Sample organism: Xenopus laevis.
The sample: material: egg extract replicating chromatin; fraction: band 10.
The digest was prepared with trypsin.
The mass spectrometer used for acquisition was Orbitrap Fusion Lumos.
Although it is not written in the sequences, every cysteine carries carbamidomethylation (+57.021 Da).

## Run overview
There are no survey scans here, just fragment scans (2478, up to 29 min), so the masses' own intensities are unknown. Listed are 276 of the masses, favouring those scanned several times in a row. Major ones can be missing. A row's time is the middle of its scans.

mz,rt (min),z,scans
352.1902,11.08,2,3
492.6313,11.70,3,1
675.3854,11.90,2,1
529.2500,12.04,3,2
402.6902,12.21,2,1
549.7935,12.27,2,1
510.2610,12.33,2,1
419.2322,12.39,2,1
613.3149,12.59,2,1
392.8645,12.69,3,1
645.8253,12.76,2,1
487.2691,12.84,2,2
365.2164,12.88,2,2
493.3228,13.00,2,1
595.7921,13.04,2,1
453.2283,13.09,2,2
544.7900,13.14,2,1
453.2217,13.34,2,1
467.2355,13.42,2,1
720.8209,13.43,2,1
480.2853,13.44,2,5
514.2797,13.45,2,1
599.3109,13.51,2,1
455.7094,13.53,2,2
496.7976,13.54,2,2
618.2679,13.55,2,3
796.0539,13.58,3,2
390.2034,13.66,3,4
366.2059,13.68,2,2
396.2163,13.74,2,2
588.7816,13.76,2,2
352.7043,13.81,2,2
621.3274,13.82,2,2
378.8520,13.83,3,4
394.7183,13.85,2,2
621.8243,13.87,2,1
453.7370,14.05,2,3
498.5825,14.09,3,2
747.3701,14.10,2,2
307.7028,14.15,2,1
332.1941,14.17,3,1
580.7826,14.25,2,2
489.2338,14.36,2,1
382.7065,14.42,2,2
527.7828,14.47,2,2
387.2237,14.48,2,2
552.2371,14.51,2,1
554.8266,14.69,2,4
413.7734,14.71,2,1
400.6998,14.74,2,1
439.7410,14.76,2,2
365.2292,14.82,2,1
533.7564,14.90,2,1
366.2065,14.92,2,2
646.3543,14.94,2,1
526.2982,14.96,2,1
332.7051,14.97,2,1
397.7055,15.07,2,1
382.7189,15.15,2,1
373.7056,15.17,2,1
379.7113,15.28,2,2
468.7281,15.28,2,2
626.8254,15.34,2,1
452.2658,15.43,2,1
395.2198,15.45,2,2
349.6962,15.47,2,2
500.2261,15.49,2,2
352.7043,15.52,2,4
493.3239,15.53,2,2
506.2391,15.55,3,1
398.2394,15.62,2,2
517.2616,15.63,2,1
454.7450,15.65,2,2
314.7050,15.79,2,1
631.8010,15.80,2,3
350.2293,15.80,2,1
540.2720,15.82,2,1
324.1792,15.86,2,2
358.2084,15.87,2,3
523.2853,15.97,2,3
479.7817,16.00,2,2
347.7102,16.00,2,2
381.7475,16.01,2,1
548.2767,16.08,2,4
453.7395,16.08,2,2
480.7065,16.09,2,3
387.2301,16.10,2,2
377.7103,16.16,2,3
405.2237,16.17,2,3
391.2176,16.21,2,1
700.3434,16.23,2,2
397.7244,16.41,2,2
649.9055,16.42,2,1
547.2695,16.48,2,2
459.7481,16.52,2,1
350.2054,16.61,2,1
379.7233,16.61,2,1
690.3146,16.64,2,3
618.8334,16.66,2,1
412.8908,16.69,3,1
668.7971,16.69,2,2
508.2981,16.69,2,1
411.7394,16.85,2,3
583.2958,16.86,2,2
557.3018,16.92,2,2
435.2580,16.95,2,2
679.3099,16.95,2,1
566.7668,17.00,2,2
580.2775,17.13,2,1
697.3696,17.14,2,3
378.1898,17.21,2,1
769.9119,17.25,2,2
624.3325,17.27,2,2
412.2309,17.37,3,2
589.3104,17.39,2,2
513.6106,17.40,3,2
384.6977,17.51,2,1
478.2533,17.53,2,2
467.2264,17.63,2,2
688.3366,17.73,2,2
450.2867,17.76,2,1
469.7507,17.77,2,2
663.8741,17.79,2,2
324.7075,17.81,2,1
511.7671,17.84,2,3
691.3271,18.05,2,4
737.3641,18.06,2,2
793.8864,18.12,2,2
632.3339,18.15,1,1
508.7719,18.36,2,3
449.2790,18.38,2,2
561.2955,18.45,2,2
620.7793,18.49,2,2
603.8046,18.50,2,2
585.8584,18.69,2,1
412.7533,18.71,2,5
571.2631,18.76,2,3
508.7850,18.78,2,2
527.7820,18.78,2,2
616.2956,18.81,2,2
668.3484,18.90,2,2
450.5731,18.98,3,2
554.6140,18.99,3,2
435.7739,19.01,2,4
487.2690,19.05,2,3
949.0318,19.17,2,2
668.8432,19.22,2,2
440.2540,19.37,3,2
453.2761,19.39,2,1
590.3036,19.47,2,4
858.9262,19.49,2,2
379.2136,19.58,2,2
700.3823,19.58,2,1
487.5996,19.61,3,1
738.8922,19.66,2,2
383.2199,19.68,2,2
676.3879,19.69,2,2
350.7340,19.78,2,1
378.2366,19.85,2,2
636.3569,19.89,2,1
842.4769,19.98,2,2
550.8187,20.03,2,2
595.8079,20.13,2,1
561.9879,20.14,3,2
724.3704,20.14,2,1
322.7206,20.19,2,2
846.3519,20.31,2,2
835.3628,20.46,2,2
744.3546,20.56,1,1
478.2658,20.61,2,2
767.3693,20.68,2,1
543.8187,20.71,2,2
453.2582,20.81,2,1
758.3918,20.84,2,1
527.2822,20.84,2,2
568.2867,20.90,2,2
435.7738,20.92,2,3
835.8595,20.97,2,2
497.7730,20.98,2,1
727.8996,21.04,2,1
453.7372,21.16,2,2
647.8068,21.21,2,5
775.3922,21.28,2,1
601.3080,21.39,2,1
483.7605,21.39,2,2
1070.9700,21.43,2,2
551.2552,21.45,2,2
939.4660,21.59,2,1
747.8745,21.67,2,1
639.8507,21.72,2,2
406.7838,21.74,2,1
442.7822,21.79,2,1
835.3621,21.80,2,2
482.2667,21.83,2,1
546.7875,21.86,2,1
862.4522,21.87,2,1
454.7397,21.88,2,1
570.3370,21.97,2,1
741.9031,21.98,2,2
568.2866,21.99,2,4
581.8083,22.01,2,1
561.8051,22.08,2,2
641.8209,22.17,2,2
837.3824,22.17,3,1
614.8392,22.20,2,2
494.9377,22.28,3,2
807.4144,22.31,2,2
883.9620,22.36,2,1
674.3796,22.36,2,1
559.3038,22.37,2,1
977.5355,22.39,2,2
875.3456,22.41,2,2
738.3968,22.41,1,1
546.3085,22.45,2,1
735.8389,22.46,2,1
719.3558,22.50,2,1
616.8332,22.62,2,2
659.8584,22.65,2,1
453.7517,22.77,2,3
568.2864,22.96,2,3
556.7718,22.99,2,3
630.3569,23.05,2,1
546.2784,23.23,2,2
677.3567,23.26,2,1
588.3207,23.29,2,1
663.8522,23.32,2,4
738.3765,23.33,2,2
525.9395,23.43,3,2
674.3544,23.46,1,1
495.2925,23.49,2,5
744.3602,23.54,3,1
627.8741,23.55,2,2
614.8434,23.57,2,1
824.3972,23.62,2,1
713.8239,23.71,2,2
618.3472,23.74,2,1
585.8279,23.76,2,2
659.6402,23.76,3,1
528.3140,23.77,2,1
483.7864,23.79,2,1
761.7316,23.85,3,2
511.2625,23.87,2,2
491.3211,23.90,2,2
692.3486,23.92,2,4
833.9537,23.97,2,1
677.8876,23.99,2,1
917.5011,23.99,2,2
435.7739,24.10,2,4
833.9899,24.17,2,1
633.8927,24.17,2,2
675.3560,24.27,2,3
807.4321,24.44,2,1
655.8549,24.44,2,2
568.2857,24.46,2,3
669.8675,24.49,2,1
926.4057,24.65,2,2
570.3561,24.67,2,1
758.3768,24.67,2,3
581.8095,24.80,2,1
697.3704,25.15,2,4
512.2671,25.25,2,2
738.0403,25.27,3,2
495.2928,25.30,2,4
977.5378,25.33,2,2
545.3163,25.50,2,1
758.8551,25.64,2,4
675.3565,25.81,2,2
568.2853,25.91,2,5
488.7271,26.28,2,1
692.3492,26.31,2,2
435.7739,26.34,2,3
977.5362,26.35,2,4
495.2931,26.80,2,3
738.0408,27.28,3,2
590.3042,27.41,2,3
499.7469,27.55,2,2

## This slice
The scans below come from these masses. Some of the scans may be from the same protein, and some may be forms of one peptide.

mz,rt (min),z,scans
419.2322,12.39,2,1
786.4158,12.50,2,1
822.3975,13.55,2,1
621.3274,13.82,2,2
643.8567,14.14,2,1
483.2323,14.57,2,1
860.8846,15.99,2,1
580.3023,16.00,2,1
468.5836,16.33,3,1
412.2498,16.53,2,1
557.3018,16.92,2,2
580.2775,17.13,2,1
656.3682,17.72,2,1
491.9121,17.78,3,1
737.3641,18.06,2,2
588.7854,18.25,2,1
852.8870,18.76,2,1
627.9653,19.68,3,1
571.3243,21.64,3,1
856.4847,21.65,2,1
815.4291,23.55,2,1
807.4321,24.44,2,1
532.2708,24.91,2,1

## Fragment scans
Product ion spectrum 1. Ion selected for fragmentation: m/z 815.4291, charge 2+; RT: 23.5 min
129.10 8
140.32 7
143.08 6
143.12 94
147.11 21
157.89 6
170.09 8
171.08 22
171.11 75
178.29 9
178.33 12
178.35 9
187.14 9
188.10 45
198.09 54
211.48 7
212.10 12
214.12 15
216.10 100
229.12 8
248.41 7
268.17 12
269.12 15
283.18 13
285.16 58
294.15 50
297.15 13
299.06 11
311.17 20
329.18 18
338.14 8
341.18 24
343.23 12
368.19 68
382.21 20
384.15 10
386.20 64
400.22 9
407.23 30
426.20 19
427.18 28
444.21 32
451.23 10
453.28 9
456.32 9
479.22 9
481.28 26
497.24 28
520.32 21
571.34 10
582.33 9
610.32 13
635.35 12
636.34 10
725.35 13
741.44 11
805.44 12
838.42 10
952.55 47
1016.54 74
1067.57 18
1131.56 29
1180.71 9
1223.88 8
Ranked matches:
1) AVNTLDPNGIDLLM[Oxidation]K | 0.99
Ions assigned: {"129.10": "y1-H2O", "143.12": "a2", "147.11": "y1", "171.11": "b2", "188.10": "internal NT-CO", "198.09": "internal NT-H2O", "212.10": "internal PN", "214.12": "internal VN", "216.10": "internal NT", "229.12": "internal LD", "269.12": "internal PNG", "285.16": "b3", "294.15": "y2", "311.17": "internal NTL-H2O", "329.18": "internal NTL", "343.23": "y3-CH4SO", "368.19": "b4-H2O", "382.21": "internal PNGI", "384.15": "internal DPNG", "386.20": "b4", "407.23": "y3", "444.21": "internal NTLD", "456.32": "y4-CH4SO", "481.28": "b5-H2O", "497.24": "internal PNGID", "520.32": "y4", "610.32": "internal PNGIDL", "635.35": "y5", "741.44": "y7-CH4SO", "805.44": "y7", "952.55": "y9-CH4SO", "1016.54": "y9", "1067.57": "y10-CH4SO", "1131.56": "y10"}

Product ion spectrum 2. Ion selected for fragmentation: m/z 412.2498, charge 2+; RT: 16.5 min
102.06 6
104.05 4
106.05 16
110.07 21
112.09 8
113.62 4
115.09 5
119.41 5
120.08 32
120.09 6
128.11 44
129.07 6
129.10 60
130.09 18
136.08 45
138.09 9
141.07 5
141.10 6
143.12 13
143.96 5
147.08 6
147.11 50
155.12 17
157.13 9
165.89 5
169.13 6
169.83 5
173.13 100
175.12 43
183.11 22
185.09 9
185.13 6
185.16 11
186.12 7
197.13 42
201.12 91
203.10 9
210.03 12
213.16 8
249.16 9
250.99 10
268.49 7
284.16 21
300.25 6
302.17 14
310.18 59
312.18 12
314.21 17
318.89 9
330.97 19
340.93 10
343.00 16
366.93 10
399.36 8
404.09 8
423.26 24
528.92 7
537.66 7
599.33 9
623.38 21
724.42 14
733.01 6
Ranked matches:
1) VTTVLYK | 0.90
Ions assigned: {"129.10": "y1-H2O", "130.09": "y1-NH3", "136.08": "Imm-Y", "147.11": "y1", "173.13": "a2", "183.11": "b2-H2O", "185.09": "internal TT-H2O", "185.16": "internal VL-CO", "201.12": "b2", "203.10": "internal TT", "213.16": "internal VL", "284.16": "b3-H2O", "302.17": "b3", "310.18": "y2", "314.21": "internal TVL", "423.26": "y3", "623.38": "y5", "724.42": "y6"}

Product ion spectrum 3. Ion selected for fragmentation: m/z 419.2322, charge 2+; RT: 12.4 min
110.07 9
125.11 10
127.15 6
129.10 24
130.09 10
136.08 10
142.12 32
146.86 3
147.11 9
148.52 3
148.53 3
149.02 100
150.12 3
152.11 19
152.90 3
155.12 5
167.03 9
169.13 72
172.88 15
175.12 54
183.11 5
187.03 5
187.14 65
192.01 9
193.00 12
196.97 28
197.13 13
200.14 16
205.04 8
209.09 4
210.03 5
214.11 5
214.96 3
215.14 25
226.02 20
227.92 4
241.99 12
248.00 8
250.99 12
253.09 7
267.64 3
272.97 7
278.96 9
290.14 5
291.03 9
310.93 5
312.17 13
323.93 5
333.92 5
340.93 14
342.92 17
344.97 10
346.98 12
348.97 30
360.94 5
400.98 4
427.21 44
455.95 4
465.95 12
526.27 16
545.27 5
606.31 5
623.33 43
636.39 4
Ranked matches:
1) LTPVHDR | 0.98
Ions assigned: {"110.07": "Imm-H", "175.12": "y1", "187.14": "a2", "197.13": "b2-H2O", "215.14": "b2", "290.14": "y2", "312.17": "y5(2+)", "427.21": "y3", "526.27": "y4", "606.31": "y5-NH3", "623.33": "y5"}

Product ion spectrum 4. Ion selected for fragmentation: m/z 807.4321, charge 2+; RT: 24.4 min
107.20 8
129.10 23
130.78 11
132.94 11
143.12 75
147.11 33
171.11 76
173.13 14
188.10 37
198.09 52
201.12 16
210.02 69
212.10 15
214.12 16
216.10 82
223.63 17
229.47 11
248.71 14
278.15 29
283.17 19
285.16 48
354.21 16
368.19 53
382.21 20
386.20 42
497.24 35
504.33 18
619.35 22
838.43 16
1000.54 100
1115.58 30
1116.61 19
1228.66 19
Compared with scan 1, this peptide measures about 15.99 Da lighter. The peaks in common include that scan's b2, b3, b4 and y1. Moved by the same mass: that scan's y2 to 278.15, y4 to 504.33, y5 to 619.35, y9 to 1000.54, y10 to 1115.58.
Ranked matches:
1) AVNTLDPNGIDLLMK | 0.99
Ions assigned: {"129.10": "y1-H2O", "143.12": "a2", "147.11": "y1", "171.11": "b2", "188.10": "internal NT-CO", "198.09": "internal NT-H2O", "212.10": "internal PN", "214.12": "internal VN", "216.10": "internal NT", "278.15": "y2", "285.16": "b3", "368.19": "b4-H2O", "382.21": "internal PNGI", "386.20": "b4", "497.24": "internal PNGID", "504.33": "y4", "619.35": "y5", "1000.54": "y9", "1115.58": "y10", "1228.66": "y11"}

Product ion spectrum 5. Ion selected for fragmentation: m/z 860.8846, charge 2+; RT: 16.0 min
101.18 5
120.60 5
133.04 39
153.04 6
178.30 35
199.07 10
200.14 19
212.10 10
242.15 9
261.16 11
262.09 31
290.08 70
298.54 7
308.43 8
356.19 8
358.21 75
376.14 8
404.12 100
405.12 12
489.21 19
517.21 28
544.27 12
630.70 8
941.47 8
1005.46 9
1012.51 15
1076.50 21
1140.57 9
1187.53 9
Ranked matches:
1) CENIQASNIM[Oxidation]ADPNK | 0.99
Ions assigned: {"133.04": "a1", "212.10": "internal PN", "261.16": "y2", "262.09": "a2", "290.08": "b2", "356.19": "internal NIQ", "358.21": "y3", "404.12": "b3", "489.21": "a4", "517.21": "b4", "544.27": "y5", "941.47": "y9-CH4SO", "1005.46": "y9", "1012.51": "y10-CH4SO", "1076.50": "y10", "1140.57": "y11-CH4SO", "1187.53": "y11-NH3"}

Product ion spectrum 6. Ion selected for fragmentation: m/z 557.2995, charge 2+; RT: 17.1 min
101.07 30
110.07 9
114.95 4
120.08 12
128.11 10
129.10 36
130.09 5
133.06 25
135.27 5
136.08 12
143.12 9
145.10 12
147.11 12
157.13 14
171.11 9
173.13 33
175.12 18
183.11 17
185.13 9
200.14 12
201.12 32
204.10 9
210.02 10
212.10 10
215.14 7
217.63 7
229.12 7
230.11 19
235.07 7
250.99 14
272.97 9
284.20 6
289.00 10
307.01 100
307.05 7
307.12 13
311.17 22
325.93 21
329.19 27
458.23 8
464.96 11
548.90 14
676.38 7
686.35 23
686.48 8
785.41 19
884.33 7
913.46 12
Ranked matches:
1) VTQVDLEGPR | 0.99
Ions assigned: {"101.07": "Imm-Q", "173.13": "a2", "175.12": "y1", "183.11": "b2-H2O", "201.12": "b2", "311.17": "b3-H2O", "329.19": "y3", "458.23": "y4", "686.35": "y6", "785.41": "b7", "913.46": "y8"}

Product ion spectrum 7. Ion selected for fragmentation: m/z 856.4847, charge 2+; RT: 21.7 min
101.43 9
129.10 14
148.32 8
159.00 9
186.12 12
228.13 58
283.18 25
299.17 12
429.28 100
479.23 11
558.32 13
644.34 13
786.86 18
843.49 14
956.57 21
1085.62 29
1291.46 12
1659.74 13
Ranked matches:
1) LNATNIELATIEPGKK | 0.90
Ions assigned: {"129.10": "y1-H2O", "186.12": "internal GK", "228.13": "b2", "283.18": "internal PGK", "299.17": "b3", "429.28": "y4", "558.32": "y5", "843.49": "y8", "956.57": "y9", "1085.62": "y10"}

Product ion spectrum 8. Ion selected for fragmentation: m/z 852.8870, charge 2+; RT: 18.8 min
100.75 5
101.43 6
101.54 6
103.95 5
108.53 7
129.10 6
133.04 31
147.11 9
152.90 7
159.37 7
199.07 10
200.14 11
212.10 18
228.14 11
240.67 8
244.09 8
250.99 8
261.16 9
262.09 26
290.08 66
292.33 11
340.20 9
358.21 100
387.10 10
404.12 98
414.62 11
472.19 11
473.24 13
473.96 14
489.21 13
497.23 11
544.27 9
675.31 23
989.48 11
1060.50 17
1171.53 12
Relative to scan 5, this peptide measures about 16.00 Da lighter. The peaks in common include that scan's b2, b3, y2, y3 and y5. Shifted by that mass: scan 5's y9 to 989.48, y10 to 1060.50.
Ranked matches:
1) CENIQASNIMADPNK | 0.99
Ions assigned: {"129.10": "y1-H2O", "133.04": "a1", "147.11": "y1", "200.14": "internal NI-CO", "212.10": "internal PN", "228.14": "internal NI", "244.09": "internal EN", "261.16": "y2", "262.09": "a2", "290.08": "b2", "340.20": "y3-H2O", "358.21": "y3", "387.10": "b3-NH3", "404.12": "b3", "473.24": "y4", "544.27": "y5", "675.31": "y6", "989.48": "y9", "1060.50": "y10"}

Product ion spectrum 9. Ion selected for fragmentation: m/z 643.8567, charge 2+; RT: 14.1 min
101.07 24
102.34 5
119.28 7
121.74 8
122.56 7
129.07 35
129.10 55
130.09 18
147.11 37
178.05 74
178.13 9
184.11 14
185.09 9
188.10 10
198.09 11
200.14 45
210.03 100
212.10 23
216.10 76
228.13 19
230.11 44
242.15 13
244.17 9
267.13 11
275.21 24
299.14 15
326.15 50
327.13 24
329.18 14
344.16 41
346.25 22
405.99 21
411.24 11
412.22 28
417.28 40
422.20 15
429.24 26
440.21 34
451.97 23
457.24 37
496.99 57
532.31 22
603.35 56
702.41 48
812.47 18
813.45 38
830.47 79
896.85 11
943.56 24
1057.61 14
Ranked matches:
1) GATNIQVADAAKK | 0.99
Ions assigned: {"101.07": "a2", "129.07": "b2", "129.10": "y1-H2O", "130.09": "y1-NH3", "147.11": "y1", "188.10": "internal TN-CO", "198.09": "internal TN-H2O", "200.14": "internal AK", "212.10": "b3-H2O", "216.10": "internal TN", "228.13": "internal NI", "230.11": "b3", "242.15": "internal IQ", "275.21": "y2", "326.15": "b4-H2O", "327.13": "b4-NH3", "329.18": "internal TNI", "344.16": "b4", "346.25": "y3", "417.28": "y4", "429.24": "a5", "440.21": "b5-NH3", "457.24": "b5", "532.31": "y5", "603.35": "y6", "702.41": "y7", "813.45": "y8-NH3", "830.47": "y8", "943.56": "y9"}

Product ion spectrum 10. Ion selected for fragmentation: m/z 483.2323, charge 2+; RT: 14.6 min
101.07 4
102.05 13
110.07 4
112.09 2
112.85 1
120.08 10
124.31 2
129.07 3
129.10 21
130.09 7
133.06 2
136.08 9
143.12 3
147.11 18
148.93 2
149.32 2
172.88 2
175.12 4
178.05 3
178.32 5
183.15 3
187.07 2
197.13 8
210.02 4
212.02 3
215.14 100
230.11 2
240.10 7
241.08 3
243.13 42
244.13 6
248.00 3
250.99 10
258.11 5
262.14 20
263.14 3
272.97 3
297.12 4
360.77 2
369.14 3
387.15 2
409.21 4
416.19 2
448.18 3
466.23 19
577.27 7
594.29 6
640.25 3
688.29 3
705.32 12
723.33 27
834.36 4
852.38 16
Ranked matches:
1) LEEQGFDK | 0.99
Ions assigned: {"101.07": "Imm-Q", "102.05": "Imm-E", "120.08": "Imm-F", "129.10": "y1-H2O", "130.09": "y1-NH3", "147.11": "y1", "215.14": "a2", "230.11": "internal EQ-CO", "240.10": "internal EQ-H2O", "243.13": "b2", "244.13": "y2-H2O", "258.11": "internal EQ", "262.14": "y2", "369.14": "internal EEQ-H2O", "387.15": "internal EEQ", "409.21": "y3", "448.18": "internal QGFD", "466.23": "y4", "577.27": "y5-NH3", "594.29": "y5", "705.32": "y6-H2O", "723.33": "y6", "834.36": "y7-H2O", "852.38": "y7"}

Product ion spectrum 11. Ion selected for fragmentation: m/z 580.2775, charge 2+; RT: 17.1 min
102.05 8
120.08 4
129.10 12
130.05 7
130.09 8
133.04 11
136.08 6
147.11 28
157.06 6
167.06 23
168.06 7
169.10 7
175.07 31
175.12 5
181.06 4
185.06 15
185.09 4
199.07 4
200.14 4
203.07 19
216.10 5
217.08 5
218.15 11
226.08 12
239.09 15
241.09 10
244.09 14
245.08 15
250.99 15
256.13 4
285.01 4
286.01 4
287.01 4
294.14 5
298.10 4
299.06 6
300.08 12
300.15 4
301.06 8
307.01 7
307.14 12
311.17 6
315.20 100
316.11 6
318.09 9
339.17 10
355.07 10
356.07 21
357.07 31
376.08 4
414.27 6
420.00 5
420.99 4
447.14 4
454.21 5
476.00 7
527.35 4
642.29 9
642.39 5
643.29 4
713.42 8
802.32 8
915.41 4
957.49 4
Ranked matches:
1) DSDEADLVPAK | 0.99
Ions assigned: {"102.05": "Imm-E", "129.10": "y1-H2O", "130.09": "y1-NH3", "147.11": "y1", "169.10": "internal PA", "175.07": "a2", "185.06": "b2-H2O", "200.14": "y2-H2O", "203.07": "b2", "217.08": "internal DE-CO", "218.15": "y2", "245.08": "internal DE", "298.10": "internal DEA-H2O", "300.08": "b3-H2O", "300.15": "internal ADL", "315.20": "y3", "316.11": "internal DEA", "318.09": "b3", "414.27": "y4", "447.14": "b4", "527.35": "y5", "642.39": "y6", "713.42": "y7", "957.49": "y9"}

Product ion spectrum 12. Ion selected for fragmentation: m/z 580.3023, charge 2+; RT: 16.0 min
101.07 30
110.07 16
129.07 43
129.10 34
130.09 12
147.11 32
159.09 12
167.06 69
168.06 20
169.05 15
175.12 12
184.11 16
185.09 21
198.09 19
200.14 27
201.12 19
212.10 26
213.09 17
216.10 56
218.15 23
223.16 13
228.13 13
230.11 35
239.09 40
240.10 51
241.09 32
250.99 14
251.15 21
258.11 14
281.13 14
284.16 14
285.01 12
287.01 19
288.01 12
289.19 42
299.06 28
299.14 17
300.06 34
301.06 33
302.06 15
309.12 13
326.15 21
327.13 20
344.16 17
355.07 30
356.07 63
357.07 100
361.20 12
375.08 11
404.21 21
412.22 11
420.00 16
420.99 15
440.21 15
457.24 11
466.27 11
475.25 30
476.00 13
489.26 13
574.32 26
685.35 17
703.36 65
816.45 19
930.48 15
Compared with scan 9, this peptide measures about 127.11 Da lighter. Shared peaks include scan 9's b2, b3, b4, b5 and y1. Moved by the same mass: that scan's y8 to 703.36 (y7 here), y9 to 816.45 (y8 here).
Ranked matches:
1) GATNIQ[Deamidated]VADAAK | 0.99
Ions assigned: {"101.07": "a2", "129.07": "b2", "129.10": "y1-H2O", "130.09": "y1-NH3", "147.11": "y1", "200.14": "y2-H2O", "201.12": "y2-NH3", "212.10": "b3-H2O", "218.15": "y2", "230.11": "b3", "258.11": "internal ADA", "289.19": "y3", "326.15": "b4-H2O", "327.13": "b4-NH3", "344.16": "b4", "404.21": "y4", "440.21": "b5-NH3", "457.24": "b5", "475.25": "y5", "574.32": "y6", "685.35": "b7", "703.36": "y7", "816.45": "y8", "930.48": "y9"}

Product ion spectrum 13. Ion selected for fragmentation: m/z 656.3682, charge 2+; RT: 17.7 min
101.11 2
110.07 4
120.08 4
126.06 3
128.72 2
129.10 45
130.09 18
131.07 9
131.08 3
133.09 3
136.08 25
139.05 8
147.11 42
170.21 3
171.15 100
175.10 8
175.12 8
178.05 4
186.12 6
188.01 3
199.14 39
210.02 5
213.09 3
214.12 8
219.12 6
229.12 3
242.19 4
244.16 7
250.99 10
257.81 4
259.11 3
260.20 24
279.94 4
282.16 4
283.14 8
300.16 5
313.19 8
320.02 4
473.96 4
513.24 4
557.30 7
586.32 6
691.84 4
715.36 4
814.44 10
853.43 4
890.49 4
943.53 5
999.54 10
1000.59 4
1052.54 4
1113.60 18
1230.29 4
Ranked matches:
1) VVNGKVEYYLK | 0.99
Ions assigned: {"101.11": "Imm-K", "129.10": "y1-H2O", "130.09": "y1-NH3", "136.08": "Imm-Y", "147.11": "y1", "171.15": "a2", "186.12": "internal GK", "199.14": "b2", "214.12": "internal VN", "229.12": "internal VE", "242.19": "y2-H2O", "260.20": "y2", "300.16": "internal NGK", "313.19": "b3", "557.30": "y9(2+)", "586.32": "y4", "715.36": "y5", "814.44": "y6", "999.54": "y8", "1052.54": "b9", "1113.60": "y9"}

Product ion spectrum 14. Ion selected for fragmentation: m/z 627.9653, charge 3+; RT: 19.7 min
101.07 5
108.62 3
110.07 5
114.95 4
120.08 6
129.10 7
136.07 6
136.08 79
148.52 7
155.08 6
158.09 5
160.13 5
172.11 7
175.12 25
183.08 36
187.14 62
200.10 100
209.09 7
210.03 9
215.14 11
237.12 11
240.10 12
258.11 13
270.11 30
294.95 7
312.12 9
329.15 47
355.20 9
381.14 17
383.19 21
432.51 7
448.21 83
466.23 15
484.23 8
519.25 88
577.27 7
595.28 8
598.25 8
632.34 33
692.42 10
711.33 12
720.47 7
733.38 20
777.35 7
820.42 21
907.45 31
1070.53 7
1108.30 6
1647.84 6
Ranked matches:
1) AQEPGDITYSSTLAGSER | 0.99
Ions assigned: {"101.07": "Imm-Q", "136.08": "Imm-Y", "155.08": "internal PG", "158.09": "y1-NH3", "172.11": "a2", "175.12": "y1", "183.08": "b2-NH3", "187.14": "internal IT-CO", "200.10": "b2", "215.14": "internal IT", "240.10": "internal QE-H2O", "258.11": "internal QE", "270.11": "internal PGD", "312.12": "b3-NH3", "329.15": "b3", "383.19": "internal PGDI", "448.21": "y4", "519.25": "y5", "598.25": "b6", "632.34": "y6", "711.33": "b7", "733.38": "y7", "820.42": "y8", "907.45": "y9"}

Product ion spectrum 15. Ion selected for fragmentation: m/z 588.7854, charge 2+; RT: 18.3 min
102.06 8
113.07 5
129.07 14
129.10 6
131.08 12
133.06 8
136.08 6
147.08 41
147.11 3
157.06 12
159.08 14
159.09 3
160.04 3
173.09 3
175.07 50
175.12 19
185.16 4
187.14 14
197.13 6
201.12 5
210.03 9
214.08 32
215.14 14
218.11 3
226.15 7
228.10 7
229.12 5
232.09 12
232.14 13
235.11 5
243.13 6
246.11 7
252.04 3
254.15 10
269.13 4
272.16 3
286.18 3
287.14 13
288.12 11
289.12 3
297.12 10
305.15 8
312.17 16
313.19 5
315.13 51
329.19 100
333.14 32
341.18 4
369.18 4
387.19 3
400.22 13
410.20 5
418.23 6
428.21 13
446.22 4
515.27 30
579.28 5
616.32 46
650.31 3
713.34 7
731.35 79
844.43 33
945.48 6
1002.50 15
Ranked matches:
1) SSGTIDTWPGR | 0.99
Ions assigned: {"131.08": "internal GT-CO", "147.08": "a2", "157.06": "b2-H2O", "159.08": "internal GT", "159.09": "Imm-W", "175.07": "b2", "175.12": "y1", "187.14": "internal TI-CO", "197.13": "internal TI-H2O", "201.12": "internal ID-CO", "214.08": "b3-H2O", "215.14": "internal TI", "228.10": "internal SGT-H2O", "229.12": "internal ID", "232.09": "b3", "232.14": "y2", "246.11": "internal SGT", "254.15": "internal GTI-H2O", "272.16": "internal GTI", "305.15": "a4", "312.17": "y3-NH3", "315.13": "b4-H2O", "329.19": "y3", "333.14": "b4", "387.19": "internal GTID", "418.23": "a5", "428.21": "b5-H2O", "446.22": "b5", "515.27": "y4", "616.32": "y5", "713.34": "y6-H2O", "731.35": "y6", "844.43": "y7", "945.48": "y8", "1002.50": "y9"}

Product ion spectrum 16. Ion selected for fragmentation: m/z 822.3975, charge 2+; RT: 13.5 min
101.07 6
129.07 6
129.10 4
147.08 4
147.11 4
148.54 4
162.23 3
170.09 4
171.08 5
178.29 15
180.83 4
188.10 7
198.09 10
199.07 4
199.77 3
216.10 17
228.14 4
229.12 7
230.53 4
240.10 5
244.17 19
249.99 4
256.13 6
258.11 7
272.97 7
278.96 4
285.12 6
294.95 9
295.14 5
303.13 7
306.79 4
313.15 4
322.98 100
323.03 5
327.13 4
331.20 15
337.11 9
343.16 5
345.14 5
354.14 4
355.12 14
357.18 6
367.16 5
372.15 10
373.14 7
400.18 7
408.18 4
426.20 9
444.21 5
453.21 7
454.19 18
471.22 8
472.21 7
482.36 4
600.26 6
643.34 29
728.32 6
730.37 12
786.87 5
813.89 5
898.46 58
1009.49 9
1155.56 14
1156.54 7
Ranked matches:
1) QSSSVEQPASPSQSPK | 0.99
Ions assigned: {"101.07": "a1", "129.10": "y1-H2O", "147.11": "y1", "188.10": "a2", "198.09": "b2-H2O", "199.07": "b2-NH3", "216.10": "b2", "229.12": "internal VE", "240.10": "internal EQ-H2O", "244.17": "y2", "256.13": "internal PAS", "258.11": "internal EQ", "285.12": "b3-H2O", "295.14": "internal PSQ-H2O", "303.13": "b3", "313.15": "internal PSQ", "331.20": "y3", "343.16": "internal ASPS", "357.18": "internal VEQ", "372.15": "b4-H2O", "373.14": "b4-NH3", "400.18": "internal SPSQ", "426.20": "internal EQPA", "471.22": "b5-H2O", "472.21": "b5-NH3", "600.26": "b6-H2O", "643.34": "y6", "728.32": "b7-H2O", "730.37": "y7", "813.89": "prec-NH3(2+)", "898.46": "y9", "1009.49": "y10-NH3", "1155.56": "y11"}

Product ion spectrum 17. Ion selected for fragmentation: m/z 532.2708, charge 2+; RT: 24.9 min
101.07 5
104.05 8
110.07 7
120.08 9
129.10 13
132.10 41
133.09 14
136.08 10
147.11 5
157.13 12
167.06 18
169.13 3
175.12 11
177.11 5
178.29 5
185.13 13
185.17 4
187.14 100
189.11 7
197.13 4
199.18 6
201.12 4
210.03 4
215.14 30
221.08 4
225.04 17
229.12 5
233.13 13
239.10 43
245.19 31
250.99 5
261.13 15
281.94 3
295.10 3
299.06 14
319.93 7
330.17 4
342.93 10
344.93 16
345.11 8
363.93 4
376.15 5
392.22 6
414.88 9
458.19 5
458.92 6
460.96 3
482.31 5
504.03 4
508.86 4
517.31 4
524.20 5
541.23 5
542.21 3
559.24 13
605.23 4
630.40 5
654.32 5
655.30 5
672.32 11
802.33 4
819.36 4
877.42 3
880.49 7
Ranked matches:
1) TLDNDIM[Oxidation]LI | 0.95
Ions assigned: {"104.05": "Imm-M", "132.10": "y1", "187.14": "a2", "197.13": "b2-H2O", "201.12": "internal LD-CO", "215.14": "b2", "229.12": "internal LD", "233.13": "internal IM[Oxidation]-CO", "245.19": "y2", "261.13": "internal IM[Oxidation]", "330.17": "b3", "345.11": "internal DND", "376.15": "internal DIM[Oxidation]", "392.22": "y3", "458.19": "internal LDND", "541.23": "b5-H2O", "542.21": "b5-NH3", "559.24": "b5", "654.32": "b6-H2O", "655.30": "b6-NH3", "672.32": "b6", "802.33": "b7-NH3", "819.36": "b7"}

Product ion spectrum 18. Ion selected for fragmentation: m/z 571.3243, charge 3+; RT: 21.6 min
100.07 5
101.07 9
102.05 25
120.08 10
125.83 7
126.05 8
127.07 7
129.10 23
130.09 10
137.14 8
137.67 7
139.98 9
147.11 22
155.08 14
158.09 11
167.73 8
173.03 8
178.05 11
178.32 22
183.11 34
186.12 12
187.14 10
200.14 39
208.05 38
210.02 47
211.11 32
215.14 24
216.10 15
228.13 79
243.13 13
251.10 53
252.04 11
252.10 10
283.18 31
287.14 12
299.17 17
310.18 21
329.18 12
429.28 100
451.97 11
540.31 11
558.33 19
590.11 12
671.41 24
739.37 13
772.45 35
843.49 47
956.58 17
The same neutral mass as scan 7, in a different charge state and at about the same time. Recurring here: that scan's b2, b3, y4, y5, y8 and y9.
Ranked matches:
1) LNATNIELATIEPGKK | 0.99
Ions assigned: {"102.05": "Imm-E", "129.10": "y1-H2O", "130.09": "y1-NH3", "147.11": "y1", "155.08": "internal PG", "186.12": "internal GK", "187.14": "internal TI-CO", "200.14": "a2", "211.11": "b2-NH3", "215.14": "internal TI", "216.10": "internal TN", "228.13": "b2", "243.13": "internal IE", "283.18": "internal PGK", "287.14": "internal NAT", "299.17": "b3", "329.18": "internal TNI", "429.28": "y4", "558.33": "y5", "671.41": "y6", "772.45": "y7", "843.49": "y8", "956.58": "y9"}

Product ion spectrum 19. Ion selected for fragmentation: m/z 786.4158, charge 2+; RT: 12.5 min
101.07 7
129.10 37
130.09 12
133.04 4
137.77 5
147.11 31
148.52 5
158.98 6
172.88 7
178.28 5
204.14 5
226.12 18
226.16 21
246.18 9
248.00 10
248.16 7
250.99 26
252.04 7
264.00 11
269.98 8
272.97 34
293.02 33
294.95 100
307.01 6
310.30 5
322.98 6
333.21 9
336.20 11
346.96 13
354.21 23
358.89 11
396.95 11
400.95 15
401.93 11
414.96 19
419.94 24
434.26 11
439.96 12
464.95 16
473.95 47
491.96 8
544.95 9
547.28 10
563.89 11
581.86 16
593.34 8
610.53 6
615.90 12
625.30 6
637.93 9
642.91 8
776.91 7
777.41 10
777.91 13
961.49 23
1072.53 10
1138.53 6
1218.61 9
Ranked matches:
1) KPQKEPTAEETSVK | 0.98
Ions assigned: {"101.07": "Imm-Q", "129.10": "y1-H2O", "130.09": "y1-NH3", "147.11": "y1", "226.16": "b2", "246.18": "y2", "333.21": "y3", "336.20": "b3-H2O", "354.21": "b3", "434.26": "y4", "593.34": "b5-H2O", "777.41": "prec-H2O(2+)", "777.91": "prec-NH3(2+)", "961.49": "y9", "1072.53": "y10-H2O", "1218.61": "y11"}

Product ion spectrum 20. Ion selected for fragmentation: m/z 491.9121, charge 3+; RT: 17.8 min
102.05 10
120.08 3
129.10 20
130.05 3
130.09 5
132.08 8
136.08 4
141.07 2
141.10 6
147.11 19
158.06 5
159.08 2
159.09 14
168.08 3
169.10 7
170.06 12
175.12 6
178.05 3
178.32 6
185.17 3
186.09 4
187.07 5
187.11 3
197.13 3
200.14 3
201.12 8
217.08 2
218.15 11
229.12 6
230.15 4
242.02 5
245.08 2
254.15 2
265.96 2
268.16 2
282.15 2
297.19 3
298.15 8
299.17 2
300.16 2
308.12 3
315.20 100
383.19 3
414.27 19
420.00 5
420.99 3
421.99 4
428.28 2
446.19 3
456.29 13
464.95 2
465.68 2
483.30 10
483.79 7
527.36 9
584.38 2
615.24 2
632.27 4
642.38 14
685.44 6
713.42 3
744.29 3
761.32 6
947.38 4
Compared with scan 11, the neutral mass is about 314.17 Da heavier. The peaks in common include that scan's y1, y2, y3, y4, y5, y6 and y7. Moved by the same mass: that scan's b3 to 632.27 (b5 here), b4 to 761.32 (b6 here).
Ranked matches:
1) WKDSDEADLVPAK | 0.99
Ions assigned: {"102.05": "Imm-E", "129.10": "y1-H2O", "130.09": "y1-NH3", "141.10": "internal PA-CO", "147.11": "y1", "159.08": "internal AD-CO", "159.09": "Imm-W", "169.10": "internal PA", "187.07": "internal AD", "197.13": "internal VP", "200.14": "y2-H2O", "201.12": "y2-NH3", "217.08": "internal DE-CO", "218.15": "y2", "229.12": "internal DL", "245.08": "internal DE", "268.16": "internal VPA", "297.19": "y3-H2O", "298.15": "b2-NH3", "300.16": "internal ADL", "308.12": "b5-NH3(2+)", "315.20": "y3", "414.27": "y4", "446.19": "internal KDSD", "465.68": "b8-NH3(2+)", "527.36": "y5", "615.24": "b5-NH3", "632.27": "b5", "642.38": "y6", "713.42": "y7", "744.29": "b6-NH3", "761.32": "b6", "947.38": "b8"}

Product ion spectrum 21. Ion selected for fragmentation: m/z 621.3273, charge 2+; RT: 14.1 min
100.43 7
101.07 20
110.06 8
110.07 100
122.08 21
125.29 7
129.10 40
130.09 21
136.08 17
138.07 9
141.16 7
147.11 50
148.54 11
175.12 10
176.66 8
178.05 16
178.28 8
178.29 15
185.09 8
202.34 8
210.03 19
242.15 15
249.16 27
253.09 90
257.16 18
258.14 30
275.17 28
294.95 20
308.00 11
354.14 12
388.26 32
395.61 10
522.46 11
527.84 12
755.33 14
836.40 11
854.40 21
Ranked matches:
1) HDTQTTAVLQK | 0.99
Ions assigned: {"101.07": "Imm-Q", "110.07": "Imm-H", "129.10": "y1-H2O", "130.09": "y1-NH3", "147.11": "y1", "242.15": "internal LQ", "253.09": "b2", "257.16": "y2-H2O", "258.14": "y2-NH3", "275.17": "y2", "354.14": "b3", "388.26": "y3", "755.33": "b7", "836.40": "b8-H2O", "854.40": "b8"}

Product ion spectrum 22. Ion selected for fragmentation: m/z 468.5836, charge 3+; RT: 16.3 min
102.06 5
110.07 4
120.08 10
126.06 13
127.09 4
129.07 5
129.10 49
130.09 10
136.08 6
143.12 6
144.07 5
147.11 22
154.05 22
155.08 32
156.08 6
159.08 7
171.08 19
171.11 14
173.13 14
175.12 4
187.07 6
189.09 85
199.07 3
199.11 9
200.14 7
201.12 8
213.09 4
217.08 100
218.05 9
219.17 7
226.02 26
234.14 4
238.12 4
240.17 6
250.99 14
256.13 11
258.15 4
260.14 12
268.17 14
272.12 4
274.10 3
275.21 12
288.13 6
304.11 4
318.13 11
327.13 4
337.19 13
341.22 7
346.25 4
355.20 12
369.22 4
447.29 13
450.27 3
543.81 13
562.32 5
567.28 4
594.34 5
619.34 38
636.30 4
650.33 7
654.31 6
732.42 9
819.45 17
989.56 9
Ranked matches:
1) SETPGLSIGDTAKK | 0.99
Ions assigned: {"102.06": "Imm-E", "127.09": "internal PG-CO", "129.10": "y1-H2O", "130.09": "y1-NH3", "143.12": "internal GL-CO", "147.11": "y1", "155.08": "internal PG", "171.11": "internal GL", "173.13": "internal LS-CO", "189.09": "a2", "199.07": "b2-H2O", "199.11": "internal TP", "200.14": "internal AK", "201.12": "internal LS", "217.08": "b2", "238.12": "internal TPG-H2O", "256.13": "internal TPG", "258.15": "internal GLS", "268.17": "internal PGL", "274.10": "internal GDT", "275.21": "y2", "318.13": "b3", "346.25": "y3", "355.20": "internal PGLS", "369.22": "internal TPGL", "447.29": "y4", "543.81": "y11(2+)", "562.32": "y5", "567.28": "b6-H2O", "594.34": "y12(2+)", "619.34": "y6", "654.31": "b7-H2O", "732.42": "y7", "819.45": "y8", "989.56": "y10"}

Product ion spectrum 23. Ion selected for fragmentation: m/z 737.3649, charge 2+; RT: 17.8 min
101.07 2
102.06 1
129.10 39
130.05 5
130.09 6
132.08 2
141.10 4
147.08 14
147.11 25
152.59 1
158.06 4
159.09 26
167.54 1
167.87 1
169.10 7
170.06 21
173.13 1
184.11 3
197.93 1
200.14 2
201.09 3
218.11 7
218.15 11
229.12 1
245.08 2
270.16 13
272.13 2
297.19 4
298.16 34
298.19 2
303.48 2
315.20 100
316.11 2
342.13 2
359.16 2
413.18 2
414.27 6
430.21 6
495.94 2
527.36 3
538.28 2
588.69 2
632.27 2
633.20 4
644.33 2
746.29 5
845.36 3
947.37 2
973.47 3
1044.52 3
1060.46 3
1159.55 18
The same neutral mass as scan 20, at another charge and at about the same time. Shared peaks include that scan's b5, b8, y1, y2, y3, y4 and y5.
Ranked matches:
1) WKDSDEADLVPAK | 0.99
Ions assigned: {"102.06": "Imm-E", "129.10": "y1-H2O", "130.09": "y1-NH3", "141.10": "internal PA-CO", "147.11": "y1", "159.09": "Imm-W", "169.10": "internal PA", "200.14": "y2-H2O", "201.09": "internal EA", "218.15": "y2", "229.12": "internal DL", "245.08": "internal DE", "297.19": "y3-H2O", "298.16": "b2-NH3", "315.20": "y3", "316.11": "internal DEA", "413.18": "b3-NH3", "414.27": "y4", "430.21": "b3", "527.36": "y5", "632.27": "b5", "644.33": "y12(2+)", "947.37": "b8", "1044.52": "y10", "1060.46": "b9", "1159.55": "y11"}

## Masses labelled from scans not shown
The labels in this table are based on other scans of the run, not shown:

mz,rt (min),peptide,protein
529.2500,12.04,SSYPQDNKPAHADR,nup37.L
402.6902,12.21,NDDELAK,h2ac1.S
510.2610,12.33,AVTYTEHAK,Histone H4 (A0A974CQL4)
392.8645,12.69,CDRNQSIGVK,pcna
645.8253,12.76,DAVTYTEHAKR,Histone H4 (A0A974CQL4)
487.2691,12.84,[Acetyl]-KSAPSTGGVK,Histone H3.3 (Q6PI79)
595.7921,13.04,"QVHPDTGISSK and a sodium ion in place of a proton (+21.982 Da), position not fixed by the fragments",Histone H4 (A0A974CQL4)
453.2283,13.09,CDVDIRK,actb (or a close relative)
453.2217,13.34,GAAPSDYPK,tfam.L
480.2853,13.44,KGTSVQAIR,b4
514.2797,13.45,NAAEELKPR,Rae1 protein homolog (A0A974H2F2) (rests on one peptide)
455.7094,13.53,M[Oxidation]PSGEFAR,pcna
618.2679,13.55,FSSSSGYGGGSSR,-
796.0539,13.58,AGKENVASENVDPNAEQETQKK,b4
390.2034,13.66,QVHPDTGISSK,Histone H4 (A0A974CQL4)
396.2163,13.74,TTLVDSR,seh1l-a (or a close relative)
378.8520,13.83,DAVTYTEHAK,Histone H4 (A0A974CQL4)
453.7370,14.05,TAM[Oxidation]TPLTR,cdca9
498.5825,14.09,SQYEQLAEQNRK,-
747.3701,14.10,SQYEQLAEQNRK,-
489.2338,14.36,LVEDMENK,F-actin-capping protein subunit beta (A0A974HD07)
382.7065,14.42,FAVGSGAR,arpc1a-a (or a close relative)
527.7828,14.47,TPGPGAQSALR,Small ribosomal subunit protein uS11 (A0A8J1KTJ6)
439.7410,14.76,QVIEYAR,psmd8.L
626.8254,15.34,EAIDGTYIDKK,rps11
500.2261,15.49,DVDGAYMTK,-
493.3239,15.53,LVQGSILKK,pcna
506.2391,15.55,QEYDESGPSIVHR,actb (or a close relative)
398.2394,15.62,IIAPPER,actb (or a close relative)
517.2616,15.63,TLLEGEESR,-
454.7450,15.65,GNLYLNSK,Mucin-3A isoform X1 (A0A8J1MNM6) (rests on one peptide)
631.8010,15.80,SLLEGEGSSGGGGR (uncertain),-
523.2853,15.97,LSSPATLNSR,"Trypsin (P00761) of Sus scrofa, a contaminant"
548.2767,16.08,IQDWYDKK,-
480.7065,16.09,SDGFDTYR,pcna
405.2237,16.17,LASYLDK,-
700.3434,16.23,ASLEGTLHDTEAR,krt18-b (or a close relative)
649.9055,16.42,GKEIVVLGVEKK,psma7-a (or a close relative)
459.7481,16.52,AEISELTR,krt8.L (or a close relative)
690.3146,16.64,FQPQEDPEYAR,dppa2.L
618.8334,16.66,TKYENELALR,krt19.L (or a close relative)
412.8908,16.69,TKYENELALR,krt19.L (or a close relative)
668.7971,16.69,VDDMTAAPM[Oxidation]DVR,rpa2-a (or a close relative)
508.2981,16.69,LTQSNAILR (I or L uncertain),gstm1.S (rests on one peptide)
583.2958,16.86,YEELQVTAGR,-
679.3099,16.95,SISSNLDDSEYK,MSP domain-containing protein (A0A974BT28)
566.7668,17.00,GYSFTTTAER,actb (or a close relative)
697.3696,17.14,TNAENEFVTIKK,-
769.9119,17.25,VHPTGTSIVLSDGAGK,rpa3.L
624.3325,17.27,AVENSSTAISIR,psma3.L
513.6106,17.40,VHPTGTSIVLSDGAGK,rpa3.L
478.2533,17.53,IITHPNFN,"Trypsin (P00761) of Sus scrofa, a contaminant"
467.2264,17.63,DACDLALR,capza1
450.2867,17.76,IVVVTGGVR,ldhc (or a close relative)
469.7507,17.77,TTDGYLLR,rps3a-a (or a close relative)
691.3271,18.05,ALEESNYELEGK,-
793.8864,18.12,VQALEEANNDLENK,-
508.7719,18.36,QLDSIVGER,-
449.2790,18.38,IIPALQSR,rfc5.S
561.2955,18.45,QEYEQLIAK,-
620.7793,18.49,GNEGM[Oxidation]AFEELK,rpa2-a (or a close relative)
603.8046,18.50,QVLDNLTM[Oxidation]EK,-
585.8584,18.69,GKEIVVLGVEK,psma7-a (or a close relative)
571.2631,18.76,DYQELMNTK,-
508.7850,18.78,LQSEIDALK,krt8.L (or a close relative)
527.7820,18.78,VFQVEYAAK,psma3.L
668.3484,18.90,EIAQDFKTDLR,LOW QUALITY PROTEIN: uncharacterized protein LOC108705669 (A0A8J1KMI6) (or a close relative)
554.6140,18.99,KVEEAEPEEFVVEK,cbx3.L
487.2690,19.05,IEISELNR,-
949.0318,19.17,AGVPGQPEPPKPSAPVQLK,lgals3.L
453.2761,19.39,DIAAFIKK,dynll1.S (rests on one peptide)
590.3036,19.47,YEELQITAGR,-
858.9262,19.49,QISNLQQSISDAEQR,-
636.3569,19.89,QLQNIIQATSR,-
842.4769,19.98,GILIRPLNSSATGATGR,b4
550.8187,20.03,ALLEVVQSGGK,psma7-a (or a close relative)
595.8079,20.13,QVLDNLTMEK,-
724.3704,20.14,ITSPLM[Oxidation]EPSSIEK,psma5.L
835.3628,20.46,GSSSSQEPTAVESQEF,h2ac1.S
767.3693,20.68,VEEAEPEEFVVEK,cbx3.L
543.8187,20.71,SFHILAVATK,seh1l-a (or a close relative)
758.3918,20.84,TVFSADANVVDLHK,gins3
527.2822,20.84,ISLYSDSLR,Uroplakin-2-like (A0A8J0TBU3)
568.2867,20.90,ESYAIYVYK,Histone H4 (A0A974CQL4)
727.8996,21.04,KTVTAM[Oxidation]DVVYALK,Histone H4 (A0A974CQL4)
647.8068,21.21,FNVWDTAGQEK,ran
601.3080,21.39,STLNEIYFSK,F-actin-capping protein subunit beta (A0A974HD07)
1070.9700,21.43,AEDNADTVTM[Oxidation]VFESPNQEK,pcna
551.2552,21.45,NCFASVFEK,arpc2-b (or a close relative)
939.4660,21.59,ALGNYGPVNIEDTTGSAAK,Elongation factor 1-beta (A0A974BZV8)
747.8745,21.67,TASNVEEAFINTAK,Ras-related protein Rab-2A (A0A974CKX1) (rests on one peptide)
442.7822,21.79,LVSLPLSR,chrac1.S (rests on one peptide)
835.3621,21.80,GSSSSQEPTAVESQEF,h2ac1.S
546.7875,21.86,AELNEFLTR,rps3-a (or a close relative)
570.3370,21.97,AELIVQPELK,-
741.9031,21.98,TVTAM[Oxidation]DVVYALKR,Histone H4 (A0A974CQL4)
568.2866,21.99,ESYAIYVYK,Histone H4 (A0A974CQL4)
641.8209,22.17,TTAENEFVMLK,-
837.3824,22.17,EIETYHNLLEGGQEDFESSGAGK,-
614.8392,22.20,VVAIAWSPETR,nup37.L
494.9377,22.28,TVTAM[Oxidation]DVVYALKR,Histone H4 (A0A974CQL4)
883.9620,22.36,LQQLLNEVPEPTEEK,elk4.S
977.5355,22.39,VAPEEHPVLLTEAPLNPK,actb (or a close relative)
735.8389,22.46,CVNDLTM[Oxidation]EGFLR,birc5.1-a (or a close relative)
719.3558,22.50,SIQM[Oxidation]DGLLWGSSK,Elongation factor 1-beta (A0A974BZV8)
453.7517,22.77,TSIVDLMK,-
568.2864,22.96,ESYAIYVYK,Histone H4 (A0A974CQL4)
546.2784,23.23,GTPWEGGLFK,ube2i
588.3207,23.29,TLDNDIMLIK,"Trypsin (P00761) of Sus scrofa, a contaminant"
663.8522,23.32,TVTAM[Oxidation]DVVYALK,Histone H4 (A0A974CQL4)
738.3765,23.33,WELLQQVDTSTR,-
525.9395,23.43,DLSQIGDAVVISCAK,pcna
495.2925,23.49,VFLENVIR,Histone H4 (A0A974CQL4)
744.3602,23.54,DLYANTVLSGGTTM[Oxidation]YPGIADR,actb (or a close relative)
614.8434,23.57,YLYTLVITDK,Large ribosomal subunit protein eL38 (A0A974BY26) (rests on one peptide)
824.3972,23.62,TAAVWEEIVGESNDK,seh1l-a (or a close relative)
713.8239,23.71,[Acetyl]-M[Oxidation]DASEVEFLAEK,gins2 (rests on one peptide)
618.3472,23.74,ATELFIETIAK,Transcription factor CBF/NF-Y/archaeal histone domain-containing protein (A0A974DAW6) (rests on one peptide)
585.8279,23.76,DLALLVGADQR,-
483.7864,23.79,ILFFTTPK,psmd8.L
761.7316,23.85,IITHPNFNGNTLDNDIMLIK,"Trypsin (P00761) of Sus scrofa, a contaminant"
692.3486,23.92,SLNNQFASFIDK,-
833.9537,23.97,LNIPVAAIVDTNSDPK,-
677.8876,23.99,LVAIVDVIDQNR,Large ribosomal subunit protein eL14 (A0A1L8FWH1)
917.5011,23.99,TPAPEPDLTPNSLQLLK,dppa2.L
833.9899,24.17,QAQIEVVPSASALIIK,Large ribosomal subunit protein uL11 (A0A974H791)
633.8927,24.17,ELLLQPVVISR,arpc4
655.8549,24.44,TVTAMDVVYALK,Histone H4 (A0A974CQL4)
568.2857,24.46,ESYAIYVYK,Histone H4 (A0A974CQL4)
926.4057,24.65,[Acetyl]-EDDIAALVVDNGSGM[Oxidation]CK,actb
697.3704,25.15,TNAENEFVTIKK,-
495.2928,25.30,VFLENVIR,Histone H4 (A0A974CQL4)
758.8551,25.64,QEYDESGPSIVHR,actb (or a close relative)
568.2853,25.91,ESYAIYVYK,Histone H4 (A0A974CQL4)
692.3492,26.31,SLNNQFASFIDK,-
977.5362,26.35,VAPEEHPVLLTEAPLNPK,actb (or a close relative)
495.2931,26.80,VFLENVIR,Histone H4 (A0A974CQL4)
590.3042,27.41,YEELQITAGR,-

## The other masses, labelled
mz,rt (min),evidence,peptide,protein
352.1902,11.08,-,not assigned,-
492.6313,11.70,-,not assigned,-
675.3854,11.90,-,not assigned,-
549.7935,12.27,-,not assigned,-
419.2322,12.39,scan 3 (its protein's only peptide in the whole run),LTPVHDR,psmb6.S (rests on one peptide)
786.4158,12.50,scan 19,KPQKEPTAEETSVK,hmga2.S
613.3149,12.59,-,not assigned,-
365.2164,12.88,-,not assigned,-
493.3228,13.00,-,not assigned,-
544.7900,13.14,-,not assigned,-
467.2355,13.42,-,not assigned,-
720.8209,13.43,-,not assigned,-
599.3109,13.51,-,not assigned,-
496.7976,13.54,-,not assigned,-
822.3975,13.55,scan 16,QSSSVEQPASPSQSPK,hmga2.S
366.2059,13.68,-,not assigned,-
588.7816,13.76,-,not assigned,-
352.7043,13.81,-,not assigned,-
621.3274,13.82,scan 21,HDTQTTAVLQK,upk3a.L
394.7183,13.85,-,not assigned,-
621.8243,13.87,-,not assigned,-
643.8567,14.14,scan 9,GATNIQVADAAKK,upk3a.L
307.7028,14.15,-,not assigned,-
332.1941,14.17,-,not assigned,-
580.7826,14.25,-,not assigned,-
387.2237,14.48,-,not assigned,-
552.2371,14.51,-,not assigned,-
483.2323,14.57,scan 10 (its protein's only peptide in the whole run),LEEQGFDK,banf2 (rests on one peptide)
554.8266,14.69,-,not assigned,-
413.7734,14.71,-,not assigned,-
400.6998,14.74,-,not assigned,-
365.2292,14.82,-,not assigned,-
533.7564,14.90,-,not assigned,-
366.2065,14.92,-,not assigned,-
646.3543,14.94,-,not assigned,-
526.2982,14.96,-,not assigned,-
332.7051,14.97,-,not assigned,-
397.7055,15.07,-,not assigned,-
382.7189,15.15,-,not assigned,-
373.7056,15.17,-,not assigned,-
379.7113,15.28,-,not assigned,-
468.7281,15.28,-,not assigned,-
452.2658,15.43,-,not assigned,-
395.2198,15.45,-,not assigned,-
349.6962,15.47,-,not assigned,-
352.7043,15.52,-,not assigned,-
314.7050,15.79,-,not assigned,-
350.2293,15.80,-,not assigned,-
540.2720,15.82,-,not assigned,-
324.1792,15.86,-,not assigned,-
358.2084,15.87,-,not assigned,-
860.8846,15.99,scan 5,CENIQASNIM[Oxidation]ADPNK,upk3a.L
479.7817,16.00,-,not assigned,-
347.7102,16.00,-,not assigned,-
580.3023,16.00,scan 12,GATNIQ[Deamidated]VADAAK,upk3a.L
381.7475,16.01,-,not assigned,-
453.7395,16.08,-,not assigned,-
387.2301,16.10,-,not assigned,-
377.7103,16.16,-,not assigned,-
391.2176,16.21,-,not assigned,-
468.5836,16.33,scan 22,SETPGLSIGDTAKK,hmgb2.L
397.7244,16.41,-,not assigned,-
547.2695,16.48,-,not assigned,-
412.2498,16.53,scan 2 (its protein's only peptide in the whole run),VTTVLYK,Glutathione S-transferase omega (Q6NRQ9) (rests on one peptide)
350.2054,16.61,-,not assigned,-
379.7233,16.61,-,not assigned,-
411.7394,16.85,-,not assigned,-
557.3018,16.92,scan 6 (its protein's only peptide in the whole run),VTQVDLEGPR,pdap1.S (rests on one peptide)
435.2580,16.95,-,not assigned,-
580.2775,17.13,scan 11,DSDEADLVPAK,cbx3.L
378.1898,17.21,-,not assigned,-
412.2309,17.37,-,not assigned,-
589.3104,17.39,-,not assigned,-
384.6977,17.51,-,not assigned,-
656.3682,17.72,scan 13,VVNGKVEYYLK,cbx3.L
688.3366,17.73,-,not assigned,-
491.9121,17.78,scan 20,WKDSDEADLVPAK,cbx3.L
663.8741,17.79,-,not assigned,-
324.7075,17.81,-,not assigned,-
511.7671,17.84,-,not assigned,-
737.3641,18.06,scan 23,WKDSDEADLVPAK,cbx3.L
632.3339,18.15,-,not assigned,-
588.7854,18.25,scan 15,SSGTIDTWPGR,upk3a.L
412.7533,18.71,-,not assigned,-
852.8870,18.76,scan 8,CENIQASNIMADPNK,upk3a.L
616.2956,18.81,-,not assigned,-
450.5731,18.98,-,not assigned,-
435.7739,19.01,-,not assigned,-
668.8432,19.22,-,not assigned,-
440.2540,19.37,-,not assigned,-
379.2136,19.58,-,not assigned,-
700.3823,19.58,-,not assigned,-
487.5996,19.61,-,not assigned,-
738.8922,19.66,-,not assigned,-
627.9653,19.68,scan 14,AQEPGDITYSSTLAGSER,upk3a.L
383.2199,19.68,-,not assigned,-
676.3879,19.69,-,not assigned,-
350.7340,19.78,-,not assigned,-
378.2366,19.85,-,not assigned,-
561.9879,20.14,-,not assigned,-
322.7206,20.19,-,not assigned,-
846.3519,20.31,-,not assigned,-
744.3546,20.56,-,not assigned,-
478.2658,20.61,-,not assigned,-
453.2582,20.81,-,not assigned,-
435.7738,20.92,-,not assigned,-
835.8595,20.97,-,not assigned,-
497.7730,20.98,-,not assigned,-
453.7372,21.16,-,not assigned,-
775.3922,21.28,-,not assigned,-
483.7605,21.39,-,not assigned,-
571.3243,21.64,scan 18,LNATNIELATIEPGKK,psma5.L
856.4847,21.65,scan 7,LNATNIELATIEPGKK,psma5.L
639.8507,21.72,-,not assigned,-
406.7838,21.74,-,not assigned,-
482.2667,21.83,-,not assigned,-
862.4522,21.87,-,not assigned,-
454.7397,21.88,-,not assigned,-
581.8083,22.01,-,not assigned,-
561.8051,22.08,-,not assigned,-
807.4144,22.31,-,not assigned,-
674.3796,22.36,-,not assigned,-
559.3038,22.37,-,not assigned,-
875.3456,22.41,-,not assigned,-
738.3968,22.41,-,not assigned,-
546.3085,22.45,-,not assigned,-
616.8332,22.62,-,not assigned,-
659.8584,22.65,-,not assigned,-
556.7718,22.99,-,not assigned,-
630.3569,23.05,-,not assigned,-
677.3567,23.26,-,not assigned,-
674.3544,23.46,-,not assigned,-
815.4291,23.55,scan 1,AVNTLDPNGIDLLM[Oxidation]K,arpc5-b
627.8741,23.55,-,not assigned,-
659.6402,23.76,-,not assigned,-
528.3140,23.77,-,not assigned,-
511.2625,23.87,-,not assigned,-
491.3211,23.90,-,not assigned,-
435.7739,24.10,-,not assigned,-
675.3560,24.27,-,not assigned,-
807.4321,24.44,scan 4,AVNTLDPNGIDLLMK,arpc5-b
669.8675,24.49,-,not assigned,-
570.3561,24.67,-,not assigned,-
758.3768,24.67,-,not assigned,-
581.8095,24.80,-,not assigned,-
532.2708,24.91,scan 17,TLDNDIM[Oxidation]LI,"Trypsin (P00761) of Sus scrofa, a contaminant"
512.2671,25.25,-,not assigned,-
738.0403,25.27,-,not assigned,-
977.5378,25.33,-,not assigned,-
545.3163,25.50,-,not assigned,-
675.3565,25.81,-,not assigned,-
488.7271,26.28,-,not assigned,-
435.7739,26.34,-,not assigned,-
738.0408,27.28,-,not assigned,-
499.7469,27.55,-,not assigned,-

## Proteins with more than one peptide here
- Scans 5, 8, 9, 12, 14, 15 and 21: 6 peptides of LOC398743 protein (upk3a.L, Q75W53). These scans cover residues 64-76, 103-117, 177-187 and 230-258 of its 265 residues.
- Scans 11, 13, 20 and 23: 3 peptides of Chromobox 3 L homeolog isoform X1 (cbx3.L, A0A8J0VMP3). These scans cover residues 37-47 and 140-152 of its 181 residues.
- Scans 16 and 19: 2 peptides of High mobility group protein HMGI-C isoform X1 (hmga2.S, A0A8J0UXC2). These scans cover residues 9-24 and 32-45 of its 128 residues.